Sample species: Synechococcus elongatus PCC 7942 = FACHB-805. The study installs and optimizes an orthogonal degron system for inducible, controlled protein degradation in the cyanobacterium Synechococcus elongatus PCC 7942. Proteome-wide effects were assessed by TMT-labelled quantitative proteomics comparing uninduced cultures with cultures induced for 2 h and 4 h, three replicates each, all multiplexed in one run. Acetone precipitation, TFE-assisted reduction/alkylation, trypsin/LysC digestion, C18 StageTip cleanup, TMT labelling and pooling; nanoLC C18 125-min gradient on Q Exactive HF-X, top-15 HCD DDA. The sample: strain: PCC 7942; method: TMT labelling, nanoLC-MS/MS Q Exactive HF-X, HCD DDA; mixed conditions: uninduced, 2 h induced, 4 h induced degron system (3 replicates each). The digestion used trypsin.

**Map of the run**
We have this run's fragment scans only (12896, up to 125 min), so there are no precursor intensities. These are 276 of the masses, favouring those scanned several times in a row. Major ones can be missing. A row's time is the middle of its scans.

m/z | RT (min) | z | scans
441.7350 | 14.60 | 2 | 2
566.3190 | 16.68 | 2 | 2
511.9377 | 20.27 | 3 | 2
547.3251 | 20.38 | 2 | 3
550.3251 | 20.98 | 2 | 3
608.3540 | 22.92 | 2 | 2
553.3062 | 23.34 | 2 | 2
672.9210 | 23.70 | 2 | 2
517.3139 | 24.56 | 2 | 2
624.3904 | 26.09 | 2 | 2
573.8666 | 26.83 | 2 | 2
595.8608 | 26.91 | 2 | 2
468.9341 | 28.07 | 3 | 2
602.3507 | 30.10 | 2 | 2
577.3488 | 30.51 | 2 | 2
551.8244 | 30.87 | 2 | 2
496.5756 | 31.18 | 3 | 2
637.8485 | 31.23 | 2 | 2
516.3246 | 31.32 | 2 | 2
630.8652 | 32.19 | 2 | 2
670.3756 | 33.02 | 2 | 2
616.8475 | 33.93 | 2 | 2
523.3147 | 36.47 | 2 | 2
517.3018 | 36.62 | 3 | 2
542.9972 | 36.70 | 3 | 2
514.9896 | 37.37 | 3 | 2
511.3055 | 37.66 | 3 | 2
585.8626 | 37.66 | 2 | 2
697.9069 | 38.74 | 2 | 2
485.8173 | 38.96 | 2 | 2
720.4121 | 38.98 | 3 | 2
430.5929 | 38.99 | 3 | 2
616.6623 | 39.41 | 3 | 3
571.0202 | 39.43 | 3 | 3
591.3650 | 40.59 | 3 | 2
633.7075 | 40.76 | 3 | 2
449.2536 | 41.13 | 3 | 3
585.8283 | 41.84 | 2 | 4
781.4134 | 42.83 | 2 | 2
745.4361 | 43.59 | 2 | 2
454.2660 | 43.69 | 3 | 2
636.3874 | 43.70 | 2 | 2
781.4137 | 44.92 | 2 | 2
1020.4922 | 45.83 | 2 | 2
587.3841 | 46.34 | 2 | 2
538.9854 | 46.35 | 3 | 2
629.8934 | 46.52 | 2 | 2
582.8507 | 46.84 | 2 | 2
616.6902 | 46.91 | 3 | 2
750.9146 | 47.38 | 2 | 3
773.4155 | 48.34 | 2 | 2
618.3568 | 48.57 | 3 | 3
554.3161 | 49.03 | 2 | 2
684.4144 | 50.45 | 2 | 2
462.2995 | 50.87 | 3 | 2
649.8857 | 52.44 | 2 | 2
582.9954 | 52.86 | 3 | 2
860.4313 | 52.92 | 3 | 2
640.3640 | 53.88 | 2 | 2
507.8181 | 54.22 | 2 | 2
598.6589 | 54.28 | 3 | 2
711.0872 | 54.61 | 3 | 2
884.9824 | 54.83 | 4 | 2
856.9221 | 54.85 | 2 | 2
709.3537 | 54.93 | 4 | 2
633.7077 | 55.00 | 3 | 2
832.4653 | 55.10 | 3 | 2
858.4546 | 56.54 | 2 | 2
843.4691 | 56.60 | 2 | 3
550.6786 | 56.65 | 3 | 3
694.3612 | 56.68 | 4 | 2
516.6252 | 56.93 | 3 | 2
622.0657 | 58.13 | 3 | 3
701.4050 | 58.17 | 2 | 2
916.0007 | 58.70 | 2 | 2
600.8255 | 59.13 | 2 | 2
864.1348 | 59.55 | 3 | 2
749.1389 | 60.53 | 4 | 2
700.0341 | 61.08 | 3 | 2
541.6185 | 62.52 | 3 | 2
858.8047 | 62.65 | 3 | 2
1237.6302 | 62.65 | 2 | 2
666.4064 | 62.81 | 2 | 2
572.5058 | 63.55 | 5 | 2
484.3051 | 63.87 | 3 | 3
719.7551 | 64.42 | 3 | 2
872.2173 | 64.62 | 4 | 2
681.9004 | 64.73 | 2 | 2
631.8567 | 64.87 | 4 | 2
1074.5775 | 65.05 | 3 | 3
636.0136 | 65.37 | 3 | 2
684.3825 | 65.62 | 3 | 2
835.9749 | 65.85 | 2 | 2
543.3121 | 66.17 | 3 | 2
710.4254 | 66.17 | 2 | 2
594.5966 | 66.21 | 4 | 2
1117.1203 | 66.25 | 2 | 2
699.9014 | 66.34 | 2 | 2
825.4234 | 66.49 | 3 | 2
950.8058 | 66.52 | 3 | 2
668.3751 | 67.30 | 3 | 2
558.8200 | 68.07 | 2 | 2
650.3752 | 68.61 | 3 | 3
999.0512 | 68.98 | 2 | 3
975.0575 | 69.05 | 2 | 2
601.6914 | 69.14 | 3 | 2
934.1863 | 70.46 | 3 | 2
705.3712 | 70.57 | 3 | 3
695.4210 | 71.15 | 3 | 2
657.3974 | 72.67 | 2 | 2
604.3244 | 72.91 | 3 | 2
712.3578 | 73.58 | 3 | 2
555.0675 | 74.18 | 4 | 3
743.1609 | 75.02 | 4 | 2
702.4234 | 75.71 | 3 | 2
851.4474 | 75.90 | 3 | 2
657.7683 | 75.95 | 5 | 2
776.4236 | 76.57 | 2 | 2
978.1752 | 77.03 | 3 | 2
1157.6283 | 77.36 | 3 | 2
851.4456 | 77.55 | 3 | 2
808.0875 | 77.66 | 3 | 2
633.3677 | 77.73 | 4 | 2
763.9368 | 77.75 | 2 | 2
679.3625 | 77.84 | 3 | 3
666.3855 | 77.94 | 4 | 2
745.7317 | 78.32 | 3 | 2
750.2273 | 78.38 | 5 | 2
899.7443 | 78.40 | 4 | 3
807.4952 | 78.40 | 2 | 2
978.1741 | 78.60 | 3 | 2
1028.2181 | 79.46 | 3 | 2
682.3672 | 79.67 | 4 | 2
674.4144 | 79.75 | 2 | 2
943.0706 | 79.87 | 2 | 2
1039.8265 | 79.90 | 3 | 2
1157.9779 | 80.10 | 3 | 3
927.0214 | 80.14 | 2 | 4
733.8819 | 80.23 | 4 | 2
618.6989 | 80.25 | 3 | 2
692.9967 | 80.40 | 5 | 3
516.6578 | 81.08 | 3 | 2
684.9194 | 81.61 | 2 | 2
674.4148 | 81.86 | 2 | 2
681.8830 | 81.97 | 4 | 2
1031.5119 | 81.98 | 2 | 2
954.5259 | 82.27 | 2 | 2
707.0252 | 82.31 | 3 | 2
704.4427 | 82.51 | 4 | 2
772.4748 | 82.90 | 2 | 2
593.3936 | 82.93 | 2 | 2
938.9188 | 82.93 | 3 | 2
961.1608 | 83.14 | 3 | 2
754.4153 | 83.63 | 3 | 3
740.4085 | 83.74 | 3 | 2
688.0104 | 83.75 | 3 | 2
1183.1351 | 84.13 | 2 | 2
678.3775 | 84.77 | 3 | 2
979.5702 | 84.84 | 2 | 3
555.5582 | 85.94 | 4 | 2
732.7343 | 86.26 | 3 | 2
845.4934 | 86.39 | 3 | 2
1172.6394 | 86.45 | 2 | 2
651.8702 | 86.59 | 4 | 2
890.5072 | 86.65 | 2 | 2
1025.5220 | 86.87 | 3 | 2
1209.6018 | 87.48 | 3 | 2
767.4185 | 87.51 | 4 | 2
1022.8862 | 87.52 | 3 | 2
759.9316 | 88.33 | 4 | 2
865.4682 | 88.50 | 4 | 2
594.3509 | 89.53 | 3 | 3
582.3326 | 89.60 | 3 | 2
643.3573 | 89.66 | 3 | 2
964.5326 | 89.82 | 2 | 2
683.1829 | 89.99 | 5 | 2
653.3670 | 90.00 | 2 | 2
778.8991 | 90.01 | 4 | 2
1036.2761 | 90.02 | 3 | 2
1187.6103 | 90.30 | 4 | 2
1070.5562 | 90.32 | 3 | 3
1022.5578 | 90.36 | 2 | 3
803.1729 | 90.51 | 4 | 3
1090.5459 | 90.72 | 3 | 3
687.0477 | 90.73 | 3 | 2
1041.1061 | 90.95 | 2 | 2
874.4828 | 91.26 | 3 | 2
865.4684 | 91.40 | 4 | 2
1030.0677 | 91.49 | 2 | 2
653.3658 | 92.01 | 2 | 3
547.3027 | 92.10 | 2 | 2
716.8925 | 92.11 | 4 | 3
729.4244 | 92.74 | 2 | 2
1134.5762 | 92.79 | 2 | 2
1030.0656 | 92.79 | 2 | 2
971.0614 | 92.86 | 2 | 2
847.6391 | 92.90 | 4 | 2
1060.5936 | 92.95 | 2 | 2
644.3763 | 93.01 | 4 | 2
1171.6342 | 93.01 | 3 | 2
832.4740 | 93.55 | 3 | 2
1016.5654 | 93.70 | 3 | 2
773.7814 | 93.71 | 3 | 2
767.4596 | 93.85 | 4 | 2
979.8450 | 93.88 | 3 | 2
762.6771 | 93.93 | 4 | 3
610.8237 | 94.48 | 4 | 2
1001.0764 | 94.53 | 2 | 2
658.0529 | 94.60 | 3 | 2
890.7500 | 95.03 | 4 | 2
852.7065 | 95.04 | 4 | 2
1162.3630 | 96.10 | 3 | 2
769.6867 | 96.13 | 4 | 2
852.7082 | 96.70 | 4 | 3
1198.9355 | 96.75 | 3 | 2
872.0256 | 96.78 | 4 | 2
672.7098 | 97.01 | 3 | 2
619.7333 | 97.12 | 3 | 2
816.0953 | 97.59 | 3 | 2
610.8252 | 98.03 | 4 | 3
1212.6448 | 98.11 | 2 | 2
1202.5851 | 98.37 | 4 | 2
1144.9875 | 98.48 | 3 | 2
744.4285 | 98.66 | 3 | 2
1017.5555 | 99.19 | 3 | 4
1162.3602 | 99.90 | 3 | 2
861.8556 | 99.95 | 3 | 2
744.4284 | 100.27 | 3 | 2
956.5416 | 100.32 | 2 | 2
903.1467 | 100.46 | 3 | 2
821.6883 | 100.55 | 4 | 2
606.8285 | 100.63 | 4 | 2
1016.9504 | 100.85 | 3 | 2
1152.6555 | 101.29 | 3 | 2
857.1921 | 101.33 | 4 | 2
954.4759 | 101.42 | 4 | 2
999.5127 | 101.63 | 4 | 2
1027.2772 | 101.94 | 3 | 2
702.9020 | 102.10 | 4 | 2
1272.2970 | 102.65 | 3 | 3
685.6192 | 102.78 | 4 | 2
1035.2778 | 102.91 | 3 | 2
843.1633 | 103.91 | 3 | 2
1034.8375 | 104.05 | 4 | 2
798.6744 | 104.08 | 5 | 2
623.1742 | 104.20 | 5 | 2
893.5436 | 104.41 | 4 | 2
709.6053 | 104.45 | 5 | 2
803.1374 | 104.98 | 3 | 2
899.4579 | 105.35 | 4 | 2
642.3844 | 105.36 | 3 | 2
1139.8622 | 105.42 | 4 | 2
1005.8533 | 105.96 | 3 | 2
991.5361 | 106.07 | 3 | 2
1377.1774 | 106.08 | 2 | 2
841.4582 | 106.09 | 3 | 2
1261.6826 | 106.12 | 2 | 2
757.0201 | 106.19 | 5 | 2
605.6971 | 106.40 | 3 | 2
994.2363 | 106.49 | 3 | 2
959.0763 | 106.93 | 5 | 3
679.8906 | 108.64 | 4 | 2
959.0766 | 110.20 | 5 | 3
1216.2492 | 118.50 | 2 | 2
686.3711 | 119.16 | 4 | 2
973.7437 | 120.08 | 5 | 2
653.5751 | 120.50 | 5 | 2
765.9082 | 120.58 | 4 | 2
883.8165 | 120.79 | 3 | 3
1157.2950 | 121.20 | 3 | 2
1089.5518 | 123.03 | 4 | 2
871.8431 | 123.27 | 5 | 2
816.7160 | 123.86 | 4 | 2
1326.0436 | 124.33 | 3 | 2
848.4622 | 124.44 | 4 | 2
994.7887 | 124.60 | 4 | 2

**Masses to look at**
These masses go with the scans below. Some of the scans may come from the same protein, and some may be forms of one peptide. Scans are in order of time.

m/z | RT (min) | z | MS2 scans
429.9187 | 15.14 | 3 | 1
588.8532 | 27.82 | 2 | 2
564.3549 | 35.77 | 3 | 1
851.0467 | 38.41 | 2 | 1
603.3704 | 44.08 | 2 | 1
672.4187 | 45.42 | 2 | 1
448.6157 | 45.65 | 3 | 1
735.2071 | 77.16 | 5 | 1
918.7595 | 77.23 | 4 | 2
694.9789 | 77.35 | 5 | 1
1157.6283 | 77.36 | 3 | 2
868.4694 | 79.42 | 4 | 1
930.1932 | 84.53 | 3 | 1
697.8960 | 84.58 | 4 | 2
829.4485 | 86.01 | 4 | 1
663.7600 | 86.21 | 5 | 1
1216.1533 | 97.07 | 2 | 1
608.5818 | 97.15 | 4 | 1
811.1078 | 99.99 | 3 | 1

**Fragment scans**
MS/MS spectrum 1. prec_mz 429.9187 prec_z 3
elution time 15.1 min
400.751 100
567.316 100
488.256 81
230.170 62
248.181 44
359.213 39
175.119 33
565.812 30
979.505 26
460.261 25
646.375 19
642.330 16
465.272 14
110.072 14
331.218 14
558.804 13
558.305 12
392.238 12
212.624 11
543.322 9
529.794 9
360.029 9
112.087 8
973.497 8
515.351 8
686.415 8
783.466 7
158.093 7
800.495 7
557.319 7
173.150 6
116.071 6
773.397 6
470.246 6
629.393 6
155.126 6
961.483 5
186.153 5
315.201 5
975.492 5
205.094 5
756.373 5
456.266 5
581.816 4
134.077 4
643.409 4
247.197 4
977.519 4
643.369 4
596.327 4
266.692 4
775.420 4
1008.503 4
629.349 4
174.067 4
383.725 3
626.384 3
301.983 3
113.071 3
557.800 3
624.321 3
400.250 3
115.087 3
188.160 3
Peaks accounted for: y1 (175.119), y2 2+ (266.692), y5 (800.495), y5 2+ (400.751), y6 2+ (465.272), b1 (359.213), b2 (488.256), b4 (642.330), b5 (756.373), b6 2+ (557.319), y1-NH3 (158.093), y2-NH3 (515.351), y3-NH3 (629.393), y3-NH3 2+ (315.201), y4-NH3 (686.415), y5-NH3 (783.466), y5-NH3 2+ (392.238), y6-H2O 2+ (456.266), b2-H2O (470.246), b4-H2O (624.321), a1 (331.218), a2 (460.261), int. PGNK(tmt) (626.384), R-NH3 immonium (112.087), whole tag (230.170)
Interpretation: (tmt)-EEPGNK(tmt)R [confident]

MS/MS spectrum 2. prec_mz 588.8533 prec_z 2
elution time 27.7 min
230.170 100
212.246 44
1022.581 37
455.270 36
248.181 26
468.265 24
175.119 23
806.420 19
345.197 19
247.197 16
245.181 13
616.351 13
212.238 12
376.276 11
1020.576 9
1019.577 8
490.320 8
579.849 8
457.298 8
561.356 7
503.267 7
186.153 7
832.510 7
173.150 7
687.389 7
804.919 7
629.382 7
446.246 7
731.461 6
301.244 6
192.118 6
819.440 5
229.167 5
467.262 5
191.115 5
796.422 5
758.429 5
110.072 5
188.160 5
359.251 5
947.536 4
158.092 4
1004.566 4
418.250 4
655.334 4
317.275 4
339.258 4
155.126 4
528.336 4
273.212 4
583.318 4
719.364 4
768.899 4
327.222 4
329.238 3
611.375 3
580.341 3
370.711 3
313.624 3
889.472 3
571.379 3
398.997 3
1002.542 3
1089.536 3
Peaks accounted for: y1 (376.276), y2 (490.320), y3 (561.356), y5 (731.461), y6 (832.510), b1 (345.197), b2 (446.246), b3 (503.267), b4 (616.351), b5 (687.389), y1-NH3 (359.251), a2 (418.250), prec-H2O 2+ (579.849), prec-NH3 2+ (580.341), whole tag (230.170)
Interpretation: (tmt)-DTGLANK(tmt) [confident]
Probably co-isolated: (tmt)-VGAATETEMK(tmt)DR, charge 3, m/z 589.32; its peaks: y1 (175.119), b3 (457.298), b4 (528.336), b5 (629.382), b6 (758.429)

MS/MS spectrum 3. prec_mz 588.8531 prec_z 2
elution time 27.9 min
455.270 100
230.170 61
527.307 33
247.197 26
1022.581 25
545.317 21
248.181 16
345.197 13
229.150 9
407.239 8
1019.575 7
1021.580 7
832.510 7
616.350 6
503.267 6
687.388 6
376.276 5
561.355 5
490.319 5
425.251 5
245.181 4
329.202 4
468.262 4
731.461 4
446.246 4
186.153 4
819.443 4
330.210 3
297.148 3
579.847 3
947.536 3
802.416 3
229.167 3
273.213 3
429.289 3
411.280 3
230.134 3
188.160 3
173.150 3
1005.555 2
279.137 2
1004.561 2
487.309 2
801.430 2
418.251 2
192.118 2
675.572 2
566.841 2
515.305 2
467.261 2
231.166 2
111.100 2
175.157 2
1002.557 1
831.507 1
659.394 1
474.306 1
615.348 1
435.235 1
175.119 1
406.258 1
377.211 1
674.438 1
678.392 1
Same precursor as scan 2 and at about the same time. The peaks in common include that scan's b3, b4, b5, y1, y2, y3, y5 and y6.
Peaks accounted for: y1 (376.276), y2 (490.319), y3 (561.355), y4 (674.438), y5 (731.461), y6 (832.510), b1 (345.197), b2 (446.246), b3 (503.267), b4 (616.350), b5 (687.388), b6 (801.430), a2 (418.251), a5 (659.394), prec-H2O 2+ (579.847), whole tag (230.170)
Interpretation: (tmt)-DTGLANK(tmt) [fairly confident]

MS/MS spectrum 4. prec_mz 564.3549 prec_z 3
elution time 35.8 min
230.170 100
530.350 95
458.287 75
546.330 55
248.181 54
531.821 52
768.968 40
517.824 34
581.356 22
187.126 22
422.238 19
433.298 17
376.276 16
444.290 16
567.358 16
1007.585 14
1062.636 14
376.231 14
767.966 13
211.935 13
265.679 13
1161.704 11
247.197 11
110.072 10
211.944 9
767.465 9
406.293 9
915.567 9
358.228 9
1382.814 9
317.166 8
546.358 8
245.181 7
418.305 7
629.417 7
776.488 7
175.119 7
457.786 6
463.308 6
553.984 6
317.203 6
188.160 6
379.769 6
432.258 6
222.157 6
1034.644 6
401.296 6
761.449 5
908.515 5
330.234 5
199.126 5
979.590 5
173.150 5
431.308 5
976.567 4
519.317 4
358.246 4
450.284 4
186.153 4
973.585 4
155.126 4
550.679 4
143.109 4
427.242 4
Peaks accounted for: y1 (376.276), y2 (433.298), y3 (530.350), y3 2+ (265.679), y4 (629.417), y5 (776.488), y7 (976.567), b1 (358.228), b2 2+ (358.246), b4 (915.567), b4 2+ (458.287), b5 (1062.636), b5 2+ (531.821), b6 (1161.704), b6 2+ (581.356), a1 (330.234), a5 (1034.644), whole tag (230.170)
Interpretation: (tmt)-QK(tmt)AEFVPGK(tmt) [confident]

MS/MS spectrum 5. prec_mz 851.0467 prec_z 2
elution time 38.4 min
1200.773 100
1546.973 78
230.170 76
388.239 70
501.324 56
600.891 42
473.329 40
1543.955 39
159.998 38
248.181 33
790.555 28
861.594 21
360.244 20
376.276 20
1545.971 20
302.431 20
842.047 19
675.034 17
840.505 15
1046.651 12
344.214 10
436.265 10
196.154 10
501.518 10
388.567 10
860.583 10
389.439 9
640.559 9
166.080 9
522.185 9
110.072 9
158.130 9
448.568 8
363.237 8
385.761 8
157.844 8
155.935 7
Peaks accounted for: y1 (376.276), y3 (790.555), y4 (861.594), y7 (1200.773), y7 2+ (600.891), b2 (388.239), b3 (501.324), b6 (840.505), a2 (360.244), a3 (473.329), prec-H2O 2+ (842.047), whole tag (230.170)
Interpretation: (tmt)-GTIPLEAGK(tmt)K(tmt) [confident]

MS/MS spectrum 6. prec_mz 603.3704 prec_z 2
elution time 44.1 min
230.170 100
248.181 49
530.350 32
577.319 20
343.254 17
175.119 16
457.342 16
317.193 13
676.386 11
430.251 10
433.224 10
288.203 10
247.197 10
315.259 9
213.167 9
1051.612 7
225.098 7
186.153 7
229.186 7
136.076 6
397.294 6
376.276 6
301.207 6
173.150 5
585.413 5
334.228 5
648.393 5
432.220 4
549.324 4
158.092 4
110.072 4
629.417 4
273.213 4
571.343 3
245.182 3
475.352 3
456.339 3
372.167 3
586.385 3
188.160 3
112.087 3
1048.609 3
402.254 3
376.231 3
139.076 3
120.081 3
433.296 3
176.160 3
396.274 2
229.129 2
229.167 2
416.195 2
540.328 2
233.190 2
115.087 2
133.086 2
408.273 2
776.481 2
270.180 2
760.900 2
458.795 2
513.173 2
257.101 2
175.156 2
Relative to scan 4, the neutral mass is about 485.32 Da lighter. Shared peaks include scan 4's y1, y2, y3, y4 and y5. Moved by the same mass: that scan's b4 to 430.251 (b2 here), b5 to 577.319 (b3 here), b6 to 676.386 (b4 here).
Peaks accounted for: y1 (376.276), y2 (433.296), y3 (530.350), y4 (629.417), y5 (776.481), b1 (301.207), b2 (430.251), b3 (577.319), b4 (676.386), a1 (273.213), a2 (402.254), a3 (549.324), a4 (648.393), F immonium (120.081), whole tag (230.170)
Interpretation: (tmt)-AEFVPGK(tmt) [confident]

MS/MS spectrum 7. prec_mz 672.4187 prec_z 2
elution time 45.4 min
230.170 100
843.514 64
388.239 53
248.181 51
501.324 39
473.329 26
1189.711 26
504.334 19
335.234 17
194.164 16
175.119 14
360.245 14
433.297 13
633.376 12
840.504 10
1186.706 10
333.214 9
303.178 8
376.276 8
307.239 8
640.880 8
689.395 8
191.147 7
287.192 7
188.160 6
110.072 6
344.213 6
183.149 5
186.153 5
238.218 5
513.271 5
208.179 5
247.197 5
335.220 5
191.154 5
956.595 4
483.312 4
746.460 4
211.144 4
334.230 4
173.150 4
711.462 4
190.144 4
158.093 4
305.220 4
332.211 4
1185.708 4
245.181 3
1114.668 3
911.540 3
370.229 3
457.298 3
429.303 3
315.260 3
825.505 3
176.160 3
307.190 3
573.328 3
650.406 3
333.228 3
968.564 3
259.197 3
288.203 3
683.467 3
Relative to scan 5, this peptide measures about 357.26 Da lighter. The peaks in common include scan 5's b2, b3, b6 and y1. Moved by the same mass: that scan's y3 to 433.297 (y2 here), y4 to 504.334 (y3 here), y7 to 843.514 (y6 here).
Peaks accounted for: y1 (376.276), y2 (433.297), y3 (504.334), y4 (633.376), y5 (746.460), y6 (843.514), y7 (956.595), b1 (287.192), b2 (388.239), b3 (501.324), b5 (711.462), b6 (840.504), b7 (911.540), b8 (968.564), y6-H2O (825.505), b2-H2O (370.229), b3-H2O (483.312), a1 (259.197), a2 (360.245), a3 (473.329), a5 (683.467), int. IP-CO (183.149), int. IP (211.144), whole tag (230.170)
Interpretation: (tmt)-GTIPLEAGK(tmt) [confident]

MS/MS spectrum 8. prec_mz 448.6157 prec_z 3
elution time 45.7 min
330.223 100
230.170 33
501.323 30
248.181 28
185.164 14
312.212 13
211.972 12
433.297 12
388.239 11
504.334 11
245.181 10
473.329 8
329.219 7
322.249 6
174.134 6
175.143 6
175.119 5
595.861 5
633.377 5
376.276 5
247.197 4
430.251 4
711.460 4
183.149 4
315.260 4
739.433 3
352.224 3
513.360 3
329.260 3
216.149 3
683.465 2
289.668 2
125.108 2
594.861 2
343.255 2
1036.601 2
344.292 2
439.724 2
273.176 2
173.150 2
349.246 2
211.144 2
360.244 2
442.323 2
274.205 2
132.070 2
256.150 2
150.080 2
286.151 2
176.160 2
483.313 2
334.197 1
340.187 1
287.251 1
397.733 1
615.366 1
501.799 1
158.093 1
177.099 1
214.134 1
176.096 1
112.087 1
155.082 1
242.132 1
Same neutral mass as scan 7, at another charge and at about the same time. Recurring here: scan 7's b2, b3, b5, y1, y2, y3 and y4.
Peaks accounted for: y1 (376.276), y2 (433.297), y3 (504.334), y4 (633.377), b2 (388.239), b3 (501.323), b5 (711.460), y4-H2O (615.366), b3-H2O (483.313), a2 (360.244), a3 (473.329), a5 (683.465), int. PLE (340.187), whole tag (230.170)
Interpretation: (tmt)-GTIPLEAGK(tmt) [confident]

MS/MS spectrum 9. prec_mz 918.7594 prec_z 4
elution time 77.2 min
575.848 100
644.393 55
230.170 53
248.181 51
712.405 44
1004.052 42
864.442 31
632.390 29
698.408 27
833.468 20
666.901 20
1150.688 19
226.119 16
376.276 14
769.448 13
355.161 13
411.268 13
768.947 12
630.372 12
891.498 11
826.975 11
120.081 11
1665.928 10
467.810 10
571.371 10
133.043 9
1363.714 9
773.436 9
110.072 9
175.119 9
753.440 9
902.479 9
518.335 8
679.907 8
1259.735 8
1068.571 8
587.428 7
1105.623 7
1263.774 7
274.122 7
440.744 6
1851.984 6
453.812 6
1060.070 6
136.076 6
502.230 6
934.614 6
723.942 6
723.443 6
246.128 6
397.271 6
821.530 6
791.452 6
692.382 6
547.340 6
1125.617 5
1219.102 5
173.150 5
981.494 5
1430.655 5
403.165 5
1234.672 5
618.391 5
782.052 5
Peaks accounted for: y1 (376.276), y3 (547.340), y4 (644.393), y5 (773.436), y6 (902.479), y7 (1259.735), y7 2+ (630.372), y8 2+ (679.907), y9 2+ (753.440), y10 2+ (826.975), y11 2+ (891.498), y13 2+ (1004.052), y14 2+ (1068.571), b1 (587.428), b3 (821.530), b3 2+ (411.268), b4 (934.614), b4 2+ (467.810), b5 2+ (518.335), b6 (1150.688), b6 2+ (575.848), b7 (1263.774), b7 2+ (632.390), b8 2+ (712.405), b9 2+ (768.947), b10 (1665.928), b10 2+ (833.468), int. PQ (226.119), int. LC(cam)-CO (246.128), int. LC(cam) (274.122), int. EPQ (355.161), int. C(cam)LE (403.165), int. DLC(cam)L (502.230), F immonium (120.081), C(cam) immonium (133.043), Y immonium (136.076), whole tag (230.170), b9 2+ 13C (769.448)
Interpretation: (tmt)-K(tmt)YALTDLC(cam)LEPQEFFVK(tmt)EEPGNK(tmt) [confident]

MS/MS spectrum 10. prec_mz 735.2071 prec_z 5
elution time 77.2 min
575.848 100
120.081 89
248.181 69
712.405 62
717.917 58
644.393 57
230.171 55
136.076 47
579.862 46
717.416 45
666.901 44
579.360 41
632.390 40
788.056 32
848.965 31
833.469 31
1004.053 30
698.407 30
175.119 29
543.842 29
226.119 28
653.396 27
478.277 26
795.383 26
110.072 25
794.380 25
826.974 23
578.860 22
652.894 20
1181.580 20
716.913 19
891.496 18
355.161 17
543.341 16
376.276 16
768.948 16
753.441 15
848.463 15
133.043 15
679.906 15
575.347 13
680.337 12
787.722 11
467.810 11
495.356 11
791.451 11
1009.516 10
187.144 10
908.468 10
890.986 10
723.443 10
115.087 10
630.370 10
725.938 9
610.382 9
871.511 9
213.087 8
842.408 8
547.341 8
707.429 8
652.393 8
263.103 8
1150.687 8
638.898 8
Same neutral mass as scan 9, in a different charge state and at about the same time. Recurring here: that scan's y3, y4, y7 2+, y8 2+, y9 2+, y10 2+, y11 2+ and y13 2+.
Peaks accounted for: y1 (376.276), y3 (547.341), y4 (644.393), y7 2+ (630.370), y8 2+ (679.906), y9 2+ (753.441), y10 2+ (826.974), y11 2+ (891.496), y13 2+ (1004.053), b4 2+ (467.810), b6 (1150.687), b6 2+ (575.848), b7 2+ (632.390), b8 2+ (712.405), b9 2+ (768.948), b10 2+ (833.469), int. EPQ (355.161), F immonium (120.081), C(cam) immonium (133.043), Y immonium (136.076), whole tag (230.171)
Interpretation: (tmt)-K(tmt)YALTDLC(cam)LEPQEFFVK(tmt)EEPGNK(tmt) [confident]

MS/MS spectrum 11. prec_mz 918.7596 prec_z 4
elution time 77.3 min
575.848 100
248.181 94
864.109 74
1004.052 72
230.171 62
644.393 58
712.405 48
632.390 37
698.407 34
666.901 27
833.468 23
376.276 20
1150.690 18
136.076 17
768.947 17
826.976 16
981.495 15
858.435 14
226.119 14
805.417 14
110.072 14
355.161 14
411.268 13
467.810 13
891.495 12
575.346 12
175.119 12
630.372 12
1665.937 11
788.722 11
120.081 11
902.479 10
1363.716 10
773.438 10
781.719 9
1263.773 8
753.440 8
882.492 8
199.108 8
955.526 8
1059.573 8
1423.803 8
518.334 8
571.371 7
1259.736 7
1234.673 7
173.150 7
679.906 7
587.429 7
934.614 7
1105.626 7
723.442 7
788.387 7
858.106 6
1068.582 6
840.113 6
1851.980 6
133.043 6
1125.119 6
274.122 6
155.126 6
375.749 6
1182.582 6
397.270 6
The same precursor as scan 9 and at about the same time. Shared peaks include scan 9's y7, y7 2+, y8 2+, y9 2+, y10 2+, y11 2+, y13 2+ and y14 2+.
Peaks accounted for: y1 (376.276), y4 (644.393), y5 (773.438), y6 (902.479), y7 (1259.736), y7 2+ (630.372), y8 2+ (679.906), y9 2+ (753.440), y10 2+ (826.976), y11 2+ (891.495), y12 2+ (955.526), y13 2+ (1004.052), y14 2+ (1068.582), y15 2+ (1125.119), b1 (587.429), b2 2+ (375.749), b3 2+ (411.268), b4 (934.614), b4 2+ (467.810), b5 2+ (518.334), b6 (1150.690), b6 2+ (575.848), b7 (1263.773), b7 2+ (632.390), b8 (1423.803), b8 2+ (712.405), b9 2+ (768.947), b10 (1665.937), b10 2+ (833.468), y11-H2O 2+ (882.492), y14-H2O 2+ (1059.573), int. PQ (226.119), int. LC(cam) (274.122), int. EPQ (355.161), F immonium (120.081), C(cam) immonium (133.043), Y immonium (136.076), whole tag (230.171)
Interpretation: (tmt)-K(tmt)YALTDLC(cam)LEPQEFFVK(tmt)EEPGNK(tmt) [confident]

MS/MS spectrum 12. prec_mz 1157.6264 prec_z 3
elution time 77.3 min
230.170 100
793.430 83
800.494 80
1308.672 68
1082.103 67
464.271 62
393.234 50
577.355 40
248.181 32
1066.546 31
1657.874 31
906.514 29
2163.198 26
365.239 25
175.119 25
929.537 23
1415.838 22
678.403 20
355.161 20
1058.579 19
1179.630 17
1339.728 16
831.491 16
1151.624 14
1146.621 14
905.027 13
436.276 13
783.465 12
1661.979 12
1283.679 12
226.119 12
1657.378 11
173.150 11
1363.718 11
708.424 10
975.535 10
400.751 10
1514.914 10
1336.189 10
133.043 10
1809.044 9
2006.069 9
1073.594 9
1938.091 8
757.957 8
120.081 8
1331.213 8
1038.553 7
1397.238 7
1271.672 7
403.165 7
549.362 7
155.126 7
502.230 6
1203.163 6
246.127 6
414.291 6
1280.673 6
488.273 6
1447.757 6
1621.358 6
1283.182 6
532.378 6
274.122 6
Compared with scan 1, the neutral mass is about 2183.12 Da heavier. The peaks in common include that scan's y1, y5 and y5 2+.
Peaks accounted for: y1 (175.119), y2 (532.378), y5 (800.494), y5 2+ (400.751), y6 (929.537), y7 (1058.579), y8 (1415.838), y8 2+ (708.424), y9 (1514.914), y9 2+ (757.957), y10 (1661.979), y10 2+ (831.491), y11 (1809.044), y11 2+ (905.027), y12 (1938.091), y14 (2163.198), y14 2+ (1082.103), y15 2+ (1146.621), y16 2+ (1203.163), y17 2+ (1283.182), y18 2+ (1339.728), y19 2+ (1397.238), y20 2+ (1447.757), b1 (393.234), b2 (464.271), b3 (577.355), b4 (678.403), b5 (793.430), b6 (906.514), b7 (1066.546), b8 (1179.630), b9 (1308.672), b17 2+ (1271.672), b18 2+ (1336.189), y5-NH3 (783.465), y14-NH3 2+ (1073.594), y18-NH3 2+ (1331.213), a1 (365.239), a2 (436.276), a3 (549.362), a7 (1038.553), a9 (1280.673), prec-H2O 3+ (1151.624), int. PQ (226.119), int. LC(cam)-CO (246.127), int. LC(cam) (274.122), int. EPQ (355.161), int. C(cam)LE (403.165), int. DLC(cam)L (502.230), F immonium (120.081), C(cam) immonium (133.043), whole tag (230.170), y17 2+ 13C (1283.679)
Interpretation: (tmt)-YALTDLC(cam)LEPQEFFVK(tmt)EEPGNK(tmt)R [confident]

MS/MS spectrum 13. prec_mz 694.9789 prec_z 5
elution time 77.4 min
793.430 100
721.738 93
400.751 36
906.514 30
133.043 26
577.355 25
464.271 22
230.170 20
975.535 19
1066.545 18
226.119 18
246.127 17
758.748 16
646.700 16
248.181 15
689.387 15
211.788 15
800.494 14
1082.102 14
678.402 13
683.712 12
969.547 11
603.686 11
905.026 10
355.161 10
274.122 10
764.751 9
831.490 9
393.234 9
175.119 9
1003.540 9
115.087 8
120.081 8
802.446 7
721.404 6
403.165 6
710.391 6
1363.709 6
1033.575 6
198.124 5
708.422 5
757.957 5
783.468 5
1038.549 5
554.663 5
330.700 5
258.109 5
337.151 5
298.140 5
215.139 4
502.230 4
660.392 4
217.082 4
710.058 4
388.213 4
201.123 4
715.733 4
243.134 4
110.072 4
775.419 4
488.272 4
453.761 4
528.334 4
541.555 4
The same neutral mass as scan 12, at another charge and at about the same time. Shared peaks include scan 12's y1, y5, y5 2+, y8 2+, y9 2+, y10 2+, y11 2+ and y14 2+.
Peaks accounted for: y1 (175.119), y5 (800.494), y5 2+ (400.751), y8 2+ (708.422), y9 2+ (757.957), y10 2+ (831.490), y10 3+ (554.663), y11 2+ (905.026), y11 3+ (603.686), y12 2+ (969.547), y12 3+ (646.700), y13 2+ (1033.575), y13 3+ (689.387), y14 2+ (1082.102), y14 3+ (721.738), y15 3+ (764.751), y16 3+ (802.446), b1 (393.234), b2 (464.271), b3 (577.355), b4 (678.402), b5 (793.430), b6 (906.514), b7 (1066.545), y5-NH3 (783.468), b4-H2O (660.392), b5-H2O (775.419), a7 (1038.549), int. PQ-CO (198.124), int. LT (215.139), int. TD (217.082), int. PQ (226.119), int. LE (243.134), int. LC(cam)-CO (246.127), int. QE (258.109), int. LC(cam) (274.122), int. EPQ-H2O (337.151), int. EPQ (355.161), int. C(cam)LE (403.165), int. DLC(cam)L (502.230), F immonium (120.081), C(cam) immonium (133.043), whole tag (230.170)
Interpretation: (tmt)-YALTDLC(cam)LEPQEFFVK(tmt)EEPGNK(tmt)R [confident]

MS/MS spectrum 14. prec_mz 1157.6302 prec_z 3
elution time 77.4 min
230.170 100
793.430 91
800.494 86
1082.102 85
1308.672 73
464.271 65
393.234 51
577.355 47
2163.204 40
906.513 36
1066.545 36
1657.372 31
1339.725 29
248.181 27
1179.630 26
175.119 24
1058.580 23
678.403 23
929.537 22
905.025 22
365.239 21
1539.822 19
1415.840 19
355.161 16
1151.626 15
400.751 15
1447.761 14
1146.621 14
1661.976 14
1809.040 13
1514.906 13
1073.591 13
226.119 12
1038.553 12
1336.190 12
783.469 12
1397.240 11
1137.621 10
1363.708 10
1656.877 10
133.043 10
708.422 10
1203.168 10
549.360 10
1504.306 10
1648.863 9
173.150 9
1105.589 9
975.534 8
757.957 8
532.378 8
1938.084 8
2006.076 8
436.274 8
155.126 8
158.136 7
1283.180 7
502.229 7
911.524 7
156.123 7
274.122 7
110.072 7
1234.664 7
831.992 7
Same neutral mass as scan 13, at another charge and at about the same time. Shared peaks include scan 13's b7, y1, y5, y5 2+, y8 2+, y9 2+, y11 2+ and y14 2+.
Peaks accounted for: y1 (175.119), y2 (532.378), y5 (800.494), y5 2+ (400.751), y6 (929.537), y7 (1058.580), y8 (1415.840), y8 2+ (708.422), y9 (1514.906), y9 2+ (757.957), y10 (1661.976), y11 (1809.040), y11 2+ (905.025), y12 (1938.084), y14 (2163.204), y14 2+ (1082.102), y15 2+ (1146.621), y16 2+ (1203.168), y17 2+ (1283.180), y18 2+ (1339.725), y19 2+ (1397.240), y20 2+ (1447.761), y21 2+ (1504.306), y22 2+ (1539.822), b1 (393.234), b2 (464.271), b3 (577.355), b4 (678.403), b5 (793.430), b6 (906.513), b7 (1066.545), b8 (1179.630), b9 (1308.672), b18 2+ (1336.190), y5-NH3 (783.469), y6-H2O (911.524), y14-NH3 2+ (1073.591), y15-H2O 2+ (1137.621), a1 (365.239), a2 (436.274), a3 (549.360), a7 (1038.553), prec-H2O 3+ (1151.626), int. PQ (226.119), int. LC(cam) (274.122), int. EPQ (355.161), int. DLC(cam)L (502.229), C(cam) immonium (133.043), whole tag (230.170)
Interpretation: (tmt)-YALTDLC(cam)LEPQEFFVK(tmt)EEPGNK(tmt)R [confident]

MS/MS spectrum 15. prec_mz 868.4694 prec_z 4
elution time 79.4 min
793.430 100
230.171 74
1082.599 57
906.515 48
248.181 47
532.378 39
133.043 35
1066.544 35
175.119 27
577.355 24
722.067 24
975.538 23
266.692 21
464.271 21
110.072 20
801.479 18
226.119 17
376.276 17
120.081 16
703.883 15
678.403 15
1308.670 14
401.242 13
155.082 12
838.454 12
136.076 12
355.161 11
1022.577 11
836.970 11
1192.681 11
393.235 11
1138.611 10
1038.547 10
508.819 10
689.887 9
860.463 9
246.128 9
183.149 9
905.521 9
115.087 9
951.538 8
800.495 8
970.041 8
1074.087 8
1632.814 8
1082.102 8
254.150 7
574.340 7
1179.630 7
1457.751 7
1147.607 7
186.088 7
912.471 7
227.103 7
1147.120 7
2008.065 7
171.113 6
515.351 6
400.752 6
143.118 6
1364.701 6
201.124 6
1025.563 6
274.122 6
Same neutral mass as scan 12, in a different charge state, but 2 min later. The peaks in common include scan 12's b7, b8, b9, y1, y2, y5, y5 2+ and y14 2+.
Peaks accounted for: y1 (175.119), y2 (532.378), y2 2+ (266.692), y5 (800.495), y5 2+ (400.752), y14 2+ (1082.102), b1 (393.235), b2 (464.271), b3 (577.355), b4 (678.403), b5 (793.430), b6 (906.515), b7 (1066.544), b8 (1179.630), b9 (1308.670), y2-NH3 (515.351), a7 (1038.547), int. EPQ (355.161), F immonium (120.081), C(cam) immonium (133.043), Y immonium (136.076), whole tag (230.171)
Interpretation: (tmt)-YALTDLC(cam)LEPQEFFVK(tmt)EEPGNK(tmt)R [confident]

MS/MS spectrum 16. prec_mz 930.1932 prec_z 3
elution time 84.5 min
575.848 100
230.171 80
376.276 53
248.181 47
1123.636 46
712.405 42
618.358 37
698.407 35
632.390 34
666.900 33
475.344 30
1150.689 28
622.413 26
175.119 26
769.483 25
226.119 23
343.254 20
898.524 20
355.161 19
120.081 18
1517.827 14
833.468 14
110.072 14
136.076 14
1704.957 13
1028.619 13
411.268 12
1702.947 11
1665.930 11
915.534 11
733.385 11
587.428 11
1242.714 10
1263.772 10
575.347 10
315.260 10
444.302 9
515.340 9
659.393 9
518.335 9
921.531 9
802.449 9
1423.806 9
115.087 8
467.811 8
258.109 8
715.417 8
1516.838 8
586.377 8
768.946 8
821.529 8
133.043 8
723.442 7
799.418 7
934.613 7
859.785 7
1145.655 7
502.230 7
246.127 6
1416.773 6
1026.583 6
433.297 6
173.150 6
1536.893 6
Against scan 10, this peptide measures about 883.44 Da lighter. Recurring here: that scan's b4 2+, b6, b6 2+, b7 2+, b8 2+, b9 2+, b10 2+ and y1.
Peaks accounted for: y1 (376.276), y2 (475.344), y3 (622.413), y4 (769.483), y5 (898.524), y6 (1026.583), y7 (1123.636), b1 (587.428), b3 (821.529), b3 2+ (411.268), b4 (934.613), b4 2+ (467.811), b5 2+ (518.335), b6 (1150.689), b6 2+ (575.848), b7 (1263.772), b7 2+ (632.390), b8 (1423.806), b8 2+ (712.405), b9 (1536.893), b9 2+ (768.946), b10 (1665.930), b10 2+ (833.468), int. PQ (226.119), int. QE (258.109), int. EPQ (355.161), int. DLC(cam)L (502.230), F immonium (120.081), C(cam) immonium (133.043), Y immonium (136.076), whole tag (230.171)
Interpretation: (tmt)-K(tmt)YALTDLC(cam)LEPQEFFVK(tmt) [confident]

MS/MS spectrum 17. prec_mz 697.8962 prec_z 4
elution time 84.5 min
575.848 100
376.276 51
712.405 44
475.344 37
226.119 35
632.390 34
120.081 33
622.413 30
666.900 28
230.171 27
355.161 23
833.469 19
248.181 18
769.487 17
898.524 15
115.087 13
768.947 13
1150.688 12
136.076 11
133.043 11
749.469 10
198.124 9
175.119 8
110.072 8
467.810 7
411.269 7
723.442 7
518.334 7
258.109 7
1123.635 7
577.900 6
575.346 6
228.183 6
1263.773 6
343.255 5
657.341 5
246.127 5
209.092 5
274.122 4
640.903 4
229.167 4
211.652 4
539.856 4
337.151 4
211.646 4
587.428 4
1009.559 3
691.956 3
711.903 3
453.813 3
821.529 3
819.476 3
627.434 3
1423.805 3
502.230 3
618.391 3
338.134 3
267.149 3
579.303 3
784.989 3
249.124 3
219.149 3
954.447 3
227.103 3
Same neutral mass as scan 16, at another charge and at about the same time. Shared peaks include that scan's b9 2+, b10 2+, y1, y2, y3, y4, y5 and y7.
Peaks accounted for: y1 (376.276), y2 (475.344), y3 (622.413), y4 (769.487), y5 (898.524), y7 (1123.635), b1 (587.428), b3 (821.529), b3 2+ (411.269), b4 2+ (467.810), b5 2+ (518.334), b6 (1150.688), b6 2+ (575.848), b7 (1263.773), b7 2+ (632.390), b8 (1423.805), b8 2+ (712.405), b9 2+ (768.947), b10 2+ (833.469), y6-NH3 (1009.559), int. PQ-CO (198.124), int. EP-H2O (209.092), int. PQ (226.119), int. EP (227.103), int. LC(cam)-CO (246.127), int. QE (258.109), int. LC(cam) (274.122), int. EPQ-H2O (337.151), int. EPQ (355.161), int. DLC(cam)L (502.230), F immonium (120.081), C(cam) immonium (133.043), Y immonium (136.076), whole tag (230.171)
Interpretation: (tmt)-K(tmt)YALTDLC(cam)LEPQEFFVK(tmt) [confident]

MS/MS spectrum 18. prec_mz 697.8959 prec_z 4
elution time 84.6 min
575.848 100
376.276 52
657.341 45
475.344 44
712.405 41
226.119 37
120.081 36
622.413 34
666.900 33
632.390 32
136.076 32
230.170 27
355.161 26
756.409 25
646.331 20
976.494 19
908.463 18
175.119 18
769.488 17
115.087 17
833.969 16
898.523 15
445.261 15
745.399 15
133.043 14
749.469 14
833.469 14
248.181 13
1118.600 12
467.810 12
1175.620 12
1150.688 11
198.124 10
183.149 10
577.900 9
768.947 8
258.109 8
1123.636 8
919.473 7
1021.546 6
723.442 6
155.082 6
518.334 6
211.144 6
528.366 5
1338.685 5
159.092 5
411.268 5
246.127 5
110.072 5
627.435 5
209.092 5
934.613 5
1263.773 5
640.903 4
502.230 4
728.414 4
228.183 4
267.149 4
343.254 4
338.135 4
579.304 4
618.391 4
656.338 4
Same precursor as scan 17 and at about the same time. The peaks in common include that scan's b9 2+, b10 2+, y1, y2, y3, y4, y5 and y7.
Peaks accounted for: y1 (376.276), y2 (475.344), y3 (622.413), y4 (769.488), y5 (898.523), y7 (1123.636), b3 2+ (411.268), b4 (934.613), b4 2+ (467.810), b5 2+ (518.334), b6 (1150.688), b6 2+ (575.848), b7 (1263.773), b7 2+ (632.390), b8 2+ (712.405), b9 2+ (768.947), b10 2+ (833.469), y13-NH3 2+ (919.473), int. PQ-CO (198.124), int. PQ (226.119), int. QE (258.109), int. EPQ (355.161), int. DLC(cam)L (502.230), F immonium (120.081), C(cam) immonium (133.043), Y immonium (136.076), whole tag (230.170), b10 2+ 13C (833.969)
Interpretation: (tmt)-K(tmt)YALTDLC(cam)LEPQEFFVK(tmt) [confident]
Probably co-isolated: (tmt)-TNPDVYGPLYVGIWDR, charge 3, m/z 698.70; its peaks: y1 (175.119), b2 (445.261), y5 (646.331), b4 (657.341), y6 (745.399), b5 (756.409), y7 (908.463), b7 (976.494), y8 (1021.546), y9 (1118.600), y10 (1175.620), y11 (1338.685)

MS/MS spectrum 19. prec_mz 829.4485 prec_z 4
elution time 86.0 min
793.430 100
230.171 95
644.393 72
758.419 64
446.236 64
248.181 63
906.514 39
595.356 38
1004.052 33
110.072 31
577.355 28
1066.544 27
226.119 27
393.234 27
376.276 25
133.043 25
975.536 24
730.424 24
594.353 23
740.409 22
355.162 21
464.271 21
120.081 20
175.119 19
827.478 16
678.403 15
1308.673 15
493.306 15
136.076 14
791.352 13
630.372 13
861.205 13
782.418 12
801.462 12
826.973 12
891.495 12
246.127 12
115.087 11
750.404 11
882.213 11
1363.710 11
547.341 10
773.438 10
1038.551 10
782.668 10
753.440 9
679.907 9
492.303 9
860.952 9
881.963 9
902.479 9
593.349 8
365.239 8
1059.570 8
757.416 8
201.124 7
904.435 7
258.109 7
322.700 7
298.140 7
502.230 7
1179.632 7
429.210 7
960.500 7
Against scan 15, the neutral mass is about 156.08 Da lighter. Recurring here: scan 15's b2, b3, b4, b5, b6, b7, b8 and b9. Moved by the same mass, divided by the ion's charge: scan 15's y14 2+ to 1004.052 (y13 2+ here).
Peaks accounted for: y1 (376.276), y3 (547.341), y4 (644.393), y4 2+ (322.700), y5 (773.438), y6 (902.479), y7 2+ (630.372), y8 2+ (679.907), y9 2+ (753.440), y10 2+ (826.973), y11 2+ (891.495), y13 2+ (1004.052), b1 (393.234), b2 (464.271), b3 (577.355), b4 (678.403), b5 (793.430), b6 (906.514), b7 (1066.544), b8 (1179.632), b9 (1308.673), y14-H2O 2+ (1059.570), a1 (365.239), a7 (1038.551), int. PQ (226.119), int. QE (258.109), int. EPQ (355.162), int. DLC(cam)L (502.230), F immonium (120.081), C(cam) immonium (133.043), Y immonium (136.076), whole tag (230.171), y10 2+ 13C (827.478)
Interpretation: (tmt)-YALTDLC(cam)LEPQEFFVK(tmt)EEPGNK(tmt) [confident]

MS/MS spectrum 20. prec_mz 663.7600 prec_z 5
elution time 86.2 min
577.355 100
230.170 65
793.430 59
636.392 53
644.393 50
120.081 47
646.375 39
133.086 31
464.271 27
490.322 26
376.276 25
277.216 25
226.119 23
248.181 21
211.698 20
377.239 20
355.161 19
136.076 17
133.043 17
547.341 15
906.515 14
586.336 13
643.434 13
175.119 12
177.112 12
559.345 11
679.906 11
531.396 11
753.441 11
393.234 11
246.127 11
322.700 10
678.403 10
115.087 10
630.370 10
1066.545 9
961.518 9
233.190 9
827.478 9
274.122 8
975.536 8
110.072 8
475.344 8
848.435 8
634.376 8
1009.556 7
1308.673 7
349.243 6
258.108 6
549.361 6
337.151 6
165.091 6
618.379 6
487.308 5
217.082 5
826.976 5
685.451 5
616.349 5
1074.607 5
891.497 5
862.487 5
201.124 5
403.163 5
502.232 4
The same neutral mass as scan 19, in a different charge state and at about the same time. The peaks in common include that scan's y3, y4, y4 2+, y7 2+, y8 2+, y9 2+, y10 2+ and y11 2+.
Peaks accounted for: y1 (376.276), y2 (490.322), y3 (547.341), y4 (644.393), y4 2+ (322.700), y7 2+ (630.370), y8 2+ (679.906), y9 2+ (753.441), y10 2+ (826.976), y11 2+ (891.497), b1 (393.234), b2 (464.271), b3 (577.355), b4 (678.403), b5 (793.430), b6 (906.515), b7 (1066.545), b9 (1308.673), b3-H2O (559.345), a3 (549.361), int. TD (217.082), int. PQ (226.119), int. LC(cam)-CO (246.127), int. QE (258.108), int. LC(cam) (274.122), int. EPQ-H2O (337.151), int. EPQ (355.161), int. C(cam)LE (403.163), int. K(tmt)E (487.308), int. DLC(cam)L (502.232), int. K(tmt)EE (616.349), F immonium (120.081), C(cam) immonium (133.043), Y immonium (136.076), whole tag (230.170), y10 2+ 13C (827.478)
Interpretation: (tmt)-YALTDLC(cam)LEPQEFFVK(tmt)EEPGNK(tmt) [confident]

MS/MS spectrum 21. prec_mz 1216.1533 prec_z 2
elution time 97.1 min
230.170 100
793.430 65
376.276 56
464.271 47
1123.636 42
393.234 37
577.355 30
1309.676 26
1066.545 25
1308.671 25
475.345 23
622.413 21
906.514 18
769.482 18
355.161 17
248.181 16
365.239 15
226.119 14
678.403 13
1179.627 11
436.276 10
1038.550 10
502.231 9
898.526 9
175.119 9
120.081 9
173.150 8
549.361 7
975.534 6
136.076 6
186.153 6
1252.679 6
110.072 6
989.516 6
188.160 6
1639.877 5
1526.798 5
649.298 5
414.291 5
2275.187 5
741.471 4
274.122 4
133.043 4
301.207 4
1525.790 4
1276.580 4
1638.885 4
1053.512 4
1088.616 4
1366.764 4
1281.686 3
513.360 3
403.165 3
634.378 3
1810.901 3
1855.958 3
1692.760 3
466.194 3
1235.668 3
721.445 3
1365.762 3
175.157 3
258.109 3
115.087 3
Compared with scan 18, this peptide measures about 357.26 Da lighter. Recurring here: scan 18's y1, y2, y3, y4, y5 and y7. Shifted by that mass: that scan's b4 to 577.355 (b3 here), b6 to 793.430 (b5 here), b7 to 906.514 (b6 here).
Peaks accounted for: y1 (376.276), y2 (475.345), y3 (622.413), y4 (769.482), y5 (898.526), y7 (1123.636), y8 (1252.679), y9 (1365.762), y10 (1525.790), y11 (1638.885), b1 (393.234), b2 (464.271), b3 (577.355), b4 (678.403), b5 (793.430), b6 (906.514), b7 (1066.545), b8 (1179.627), b9 (1308.671), a1 (365.239), a2 (436.276), a3 (549.361), a7 (1038.550), int. PQ (226.119), int. QE (258.109), int. LC(cam) (274.122), int. EPQ (355.161), int. C(cam)LE (403.165), int. DLC(cam)L (502.231), int. PQEFF (649.298), F immonium (120.081), C(cam) immonium (133.043), Y immonium (136.076), whole tag (230.170), b9 13C (1309.676), y9 13C (1366.764), y10 13C (1526.798), y11 13C (1639.877)
Interpretation: (tmt)-YALTDLC(cam)LEPQEFFVK(tmt) [confident]
Probably co-isolated: (tmt)-ALVLDWMVPGC(cam)SGLEIC(cam)QR, charge 2, m/z 1217.12; its peaks: y1 (175.119), b2 (414.291), b3 (513.360), b5 (741.471), y11 (1276.580), y14 (1692.760)

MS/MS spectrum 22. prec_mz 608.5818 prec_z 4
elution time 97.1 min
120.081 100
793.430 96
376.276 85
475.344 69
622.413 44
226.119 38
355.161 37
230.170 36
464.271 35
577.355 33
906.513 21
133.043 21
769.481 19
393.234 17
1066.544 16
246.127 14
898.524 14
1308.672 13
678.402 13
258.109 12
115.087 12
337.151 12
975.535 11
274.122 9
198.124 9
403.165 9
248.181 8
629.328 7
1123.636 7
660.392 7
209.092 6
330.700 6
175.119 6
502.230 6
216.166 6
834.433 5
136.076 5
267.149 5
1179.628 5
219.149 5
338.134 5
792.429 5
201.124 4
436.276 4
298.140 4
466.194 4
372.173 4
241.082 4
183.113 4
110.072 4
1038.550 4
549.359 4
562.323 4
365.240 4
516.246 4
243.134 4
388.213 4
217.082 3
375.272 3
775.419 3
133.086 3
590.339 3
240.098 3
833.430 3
The same neutral mass as scan 21, at another charge and at about the same time. Shared peaks include scan 21's b8, b9, y1, y2, y3, y4, y5 and y7.
Peaks accounted for: y1 (376.276), y2 (475.344), y3 (622.413), y4 (769.481), y5 (898.524), y7 (1123.636), y7 2+ (562.323), b1 (393.234), b2 (464.271), b3 (577.355), b4 (678.402), b5 (793.430), b6 (906.513), b7 (1066.544), b8 (1179.628), b9 (1308.672), b4-H2O (660.392), b5-H2O (775.419), a1 (365.240), a2 (436.276), a3 (549.359), a7 (1038.550), int. PQ-CO (198.124), int. TD (217.082), int. PQ (226.119), int. QE-H2O (240.098), int. LE (243.134), int. LC(cam)-CO (246.127), int. QE (258.109), int. LC(cam) (274.122), int. EPQ-H2O (337.151), int. EPQ (355.161), int. C(cam)LE (403.165), int. DLC(cam)L (502.230), int. LC(cam)LE (516.246), F immonium (120.081), C(cam) immonium (133.043), Y immonium (136.076), whole tag (230.170)
Interpretation: (tmt)-YALTDLC(cam)LEPQEFFVK(tmt) [confident]

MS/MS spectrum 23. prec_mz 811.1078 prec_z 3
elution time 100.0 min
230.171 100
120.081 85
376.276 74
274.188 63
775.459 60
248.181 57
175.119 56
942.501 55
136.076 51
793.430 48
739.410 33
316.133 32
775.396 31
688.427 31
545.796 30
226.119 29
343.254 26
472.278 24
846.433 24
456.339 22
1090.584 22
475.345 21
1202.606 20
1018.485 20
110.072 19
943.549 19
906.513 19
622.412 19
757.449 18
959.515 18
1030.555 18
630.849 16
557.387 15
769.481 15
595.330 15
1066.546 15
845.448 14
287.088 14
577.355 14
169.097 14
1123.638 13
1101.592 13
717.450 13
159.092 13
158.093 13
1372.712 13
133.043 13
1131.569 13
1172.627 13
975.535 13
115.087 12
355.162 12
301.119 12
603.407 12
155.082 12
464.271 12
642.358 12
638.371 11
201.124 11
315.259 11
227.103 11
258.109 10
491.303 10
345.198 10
The same neutral mass as scan 22, in a different charge state, but 3 min later. Recurring here: scan 22's b5, b6, b7, y1, y2, y3, y4 and y7.
Peaks accounted for: y1 (376.276), y2 (475.345), y3 (622.412), y4 (769.481), y7 (1123.638), b2 (464.271), b3 (577.355), b5 (793.430), b6 (906.513), b7 (1066.546), int. EPQ (355.162), F immonium (120.081), C(cam) immonium (133.043), Y immonium (136.076), whole tag (230.171)
Interpretation: (tmt)-YALTDLC(cam)LEPQEFFVK(tmt) [confident]

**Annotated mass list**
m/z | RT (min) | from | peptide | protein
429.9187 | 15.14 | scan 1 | (tmt)-EEPGNK(tmt)R | psbO
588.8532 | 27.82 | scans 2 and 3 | (tmt)-DTGLANK(tmt) | psbO
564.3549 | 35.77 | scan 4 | (tmt)-QK(tmt)AEFVPGK(tmt) | psbO
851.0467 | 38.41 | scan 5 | (tmt)-GTIPLEAGK(tmt)K(tmt) | psbO
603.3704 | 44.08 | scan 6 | (tmt)-AEFVPGK(tmt) | psbO
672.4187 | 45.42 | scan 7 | (tmt)-GTIPLEAGK(tmt) | psbO
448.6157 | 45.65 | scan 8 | (tmt)-GTIPLEAGK(tmt) | psbO
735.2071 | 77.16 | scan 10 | (tmt)-K(tmt)YALTDLC(cam)LEPQEFFVK(tmt)EEPGNK(tmt) | psbO
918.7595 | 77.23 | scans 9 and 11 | (tmt)-K(tmt)YALTDLC(cam)LEPQEFFVK(tmt)EEPGNK(tmt) | psbO
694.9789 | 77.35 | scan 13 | (tmt)-YALTDLC(cam)LEPQEFFVK(tmt)EEPGNK(tmt)R | psbO
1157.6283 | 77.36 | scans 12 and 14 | (tmt)-YALTDLC(cam)LEPQEFFVK(tmt)EEPGNK(tmt)R | psbO
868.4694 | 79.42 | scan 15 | (tmt)-YALTDLC(cam)LEPQEFFVK(tmt)EEPGNK(tmt)R | psbO
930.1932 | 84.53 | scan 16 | (tmt)-K(tmt)YALTDLC(cam)LEPQEFFVK(tmt) | psbO
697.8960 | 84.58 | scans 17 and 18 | (tmt)-K(tmt)YALTDLC(cam)LEPQEFFVK(tmt) | psbO
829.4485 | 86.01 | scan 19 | (tmt)-YALTDLC(cam)LEPQEFFVK(tmt)EEPGNK(tmt) | psbO
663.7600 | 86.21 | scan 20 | (tmt)-YALTDLC(cam)LEPQEFFVK(tmt)EEPGNK(tmt) | psbO
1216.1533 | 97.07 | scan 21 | (tmt)-YALTDLC(cam)LEPQEFFVK(tmt) | psbO
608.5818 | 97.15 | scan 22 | (tmt)-YALTDLC(cam)LEPQEFFVK(tmt) | psbO
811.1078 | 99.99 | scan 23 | (tmt)-YALTDLC(cam)LEPQEFFVK(tmt) | psbO

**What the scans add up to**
- Scans 1, 2, 3, 4, 5, 6, 7, 8, 9, 10, 11, 12, 13, 14, 15, 16, 17, 18, 19, 20, 21, 22 and 23: 11 peptides of Photosystem II extrinsic protein O (psbO, P11472). These scans cover residues 40-46 and 56-97 of its 277 residues.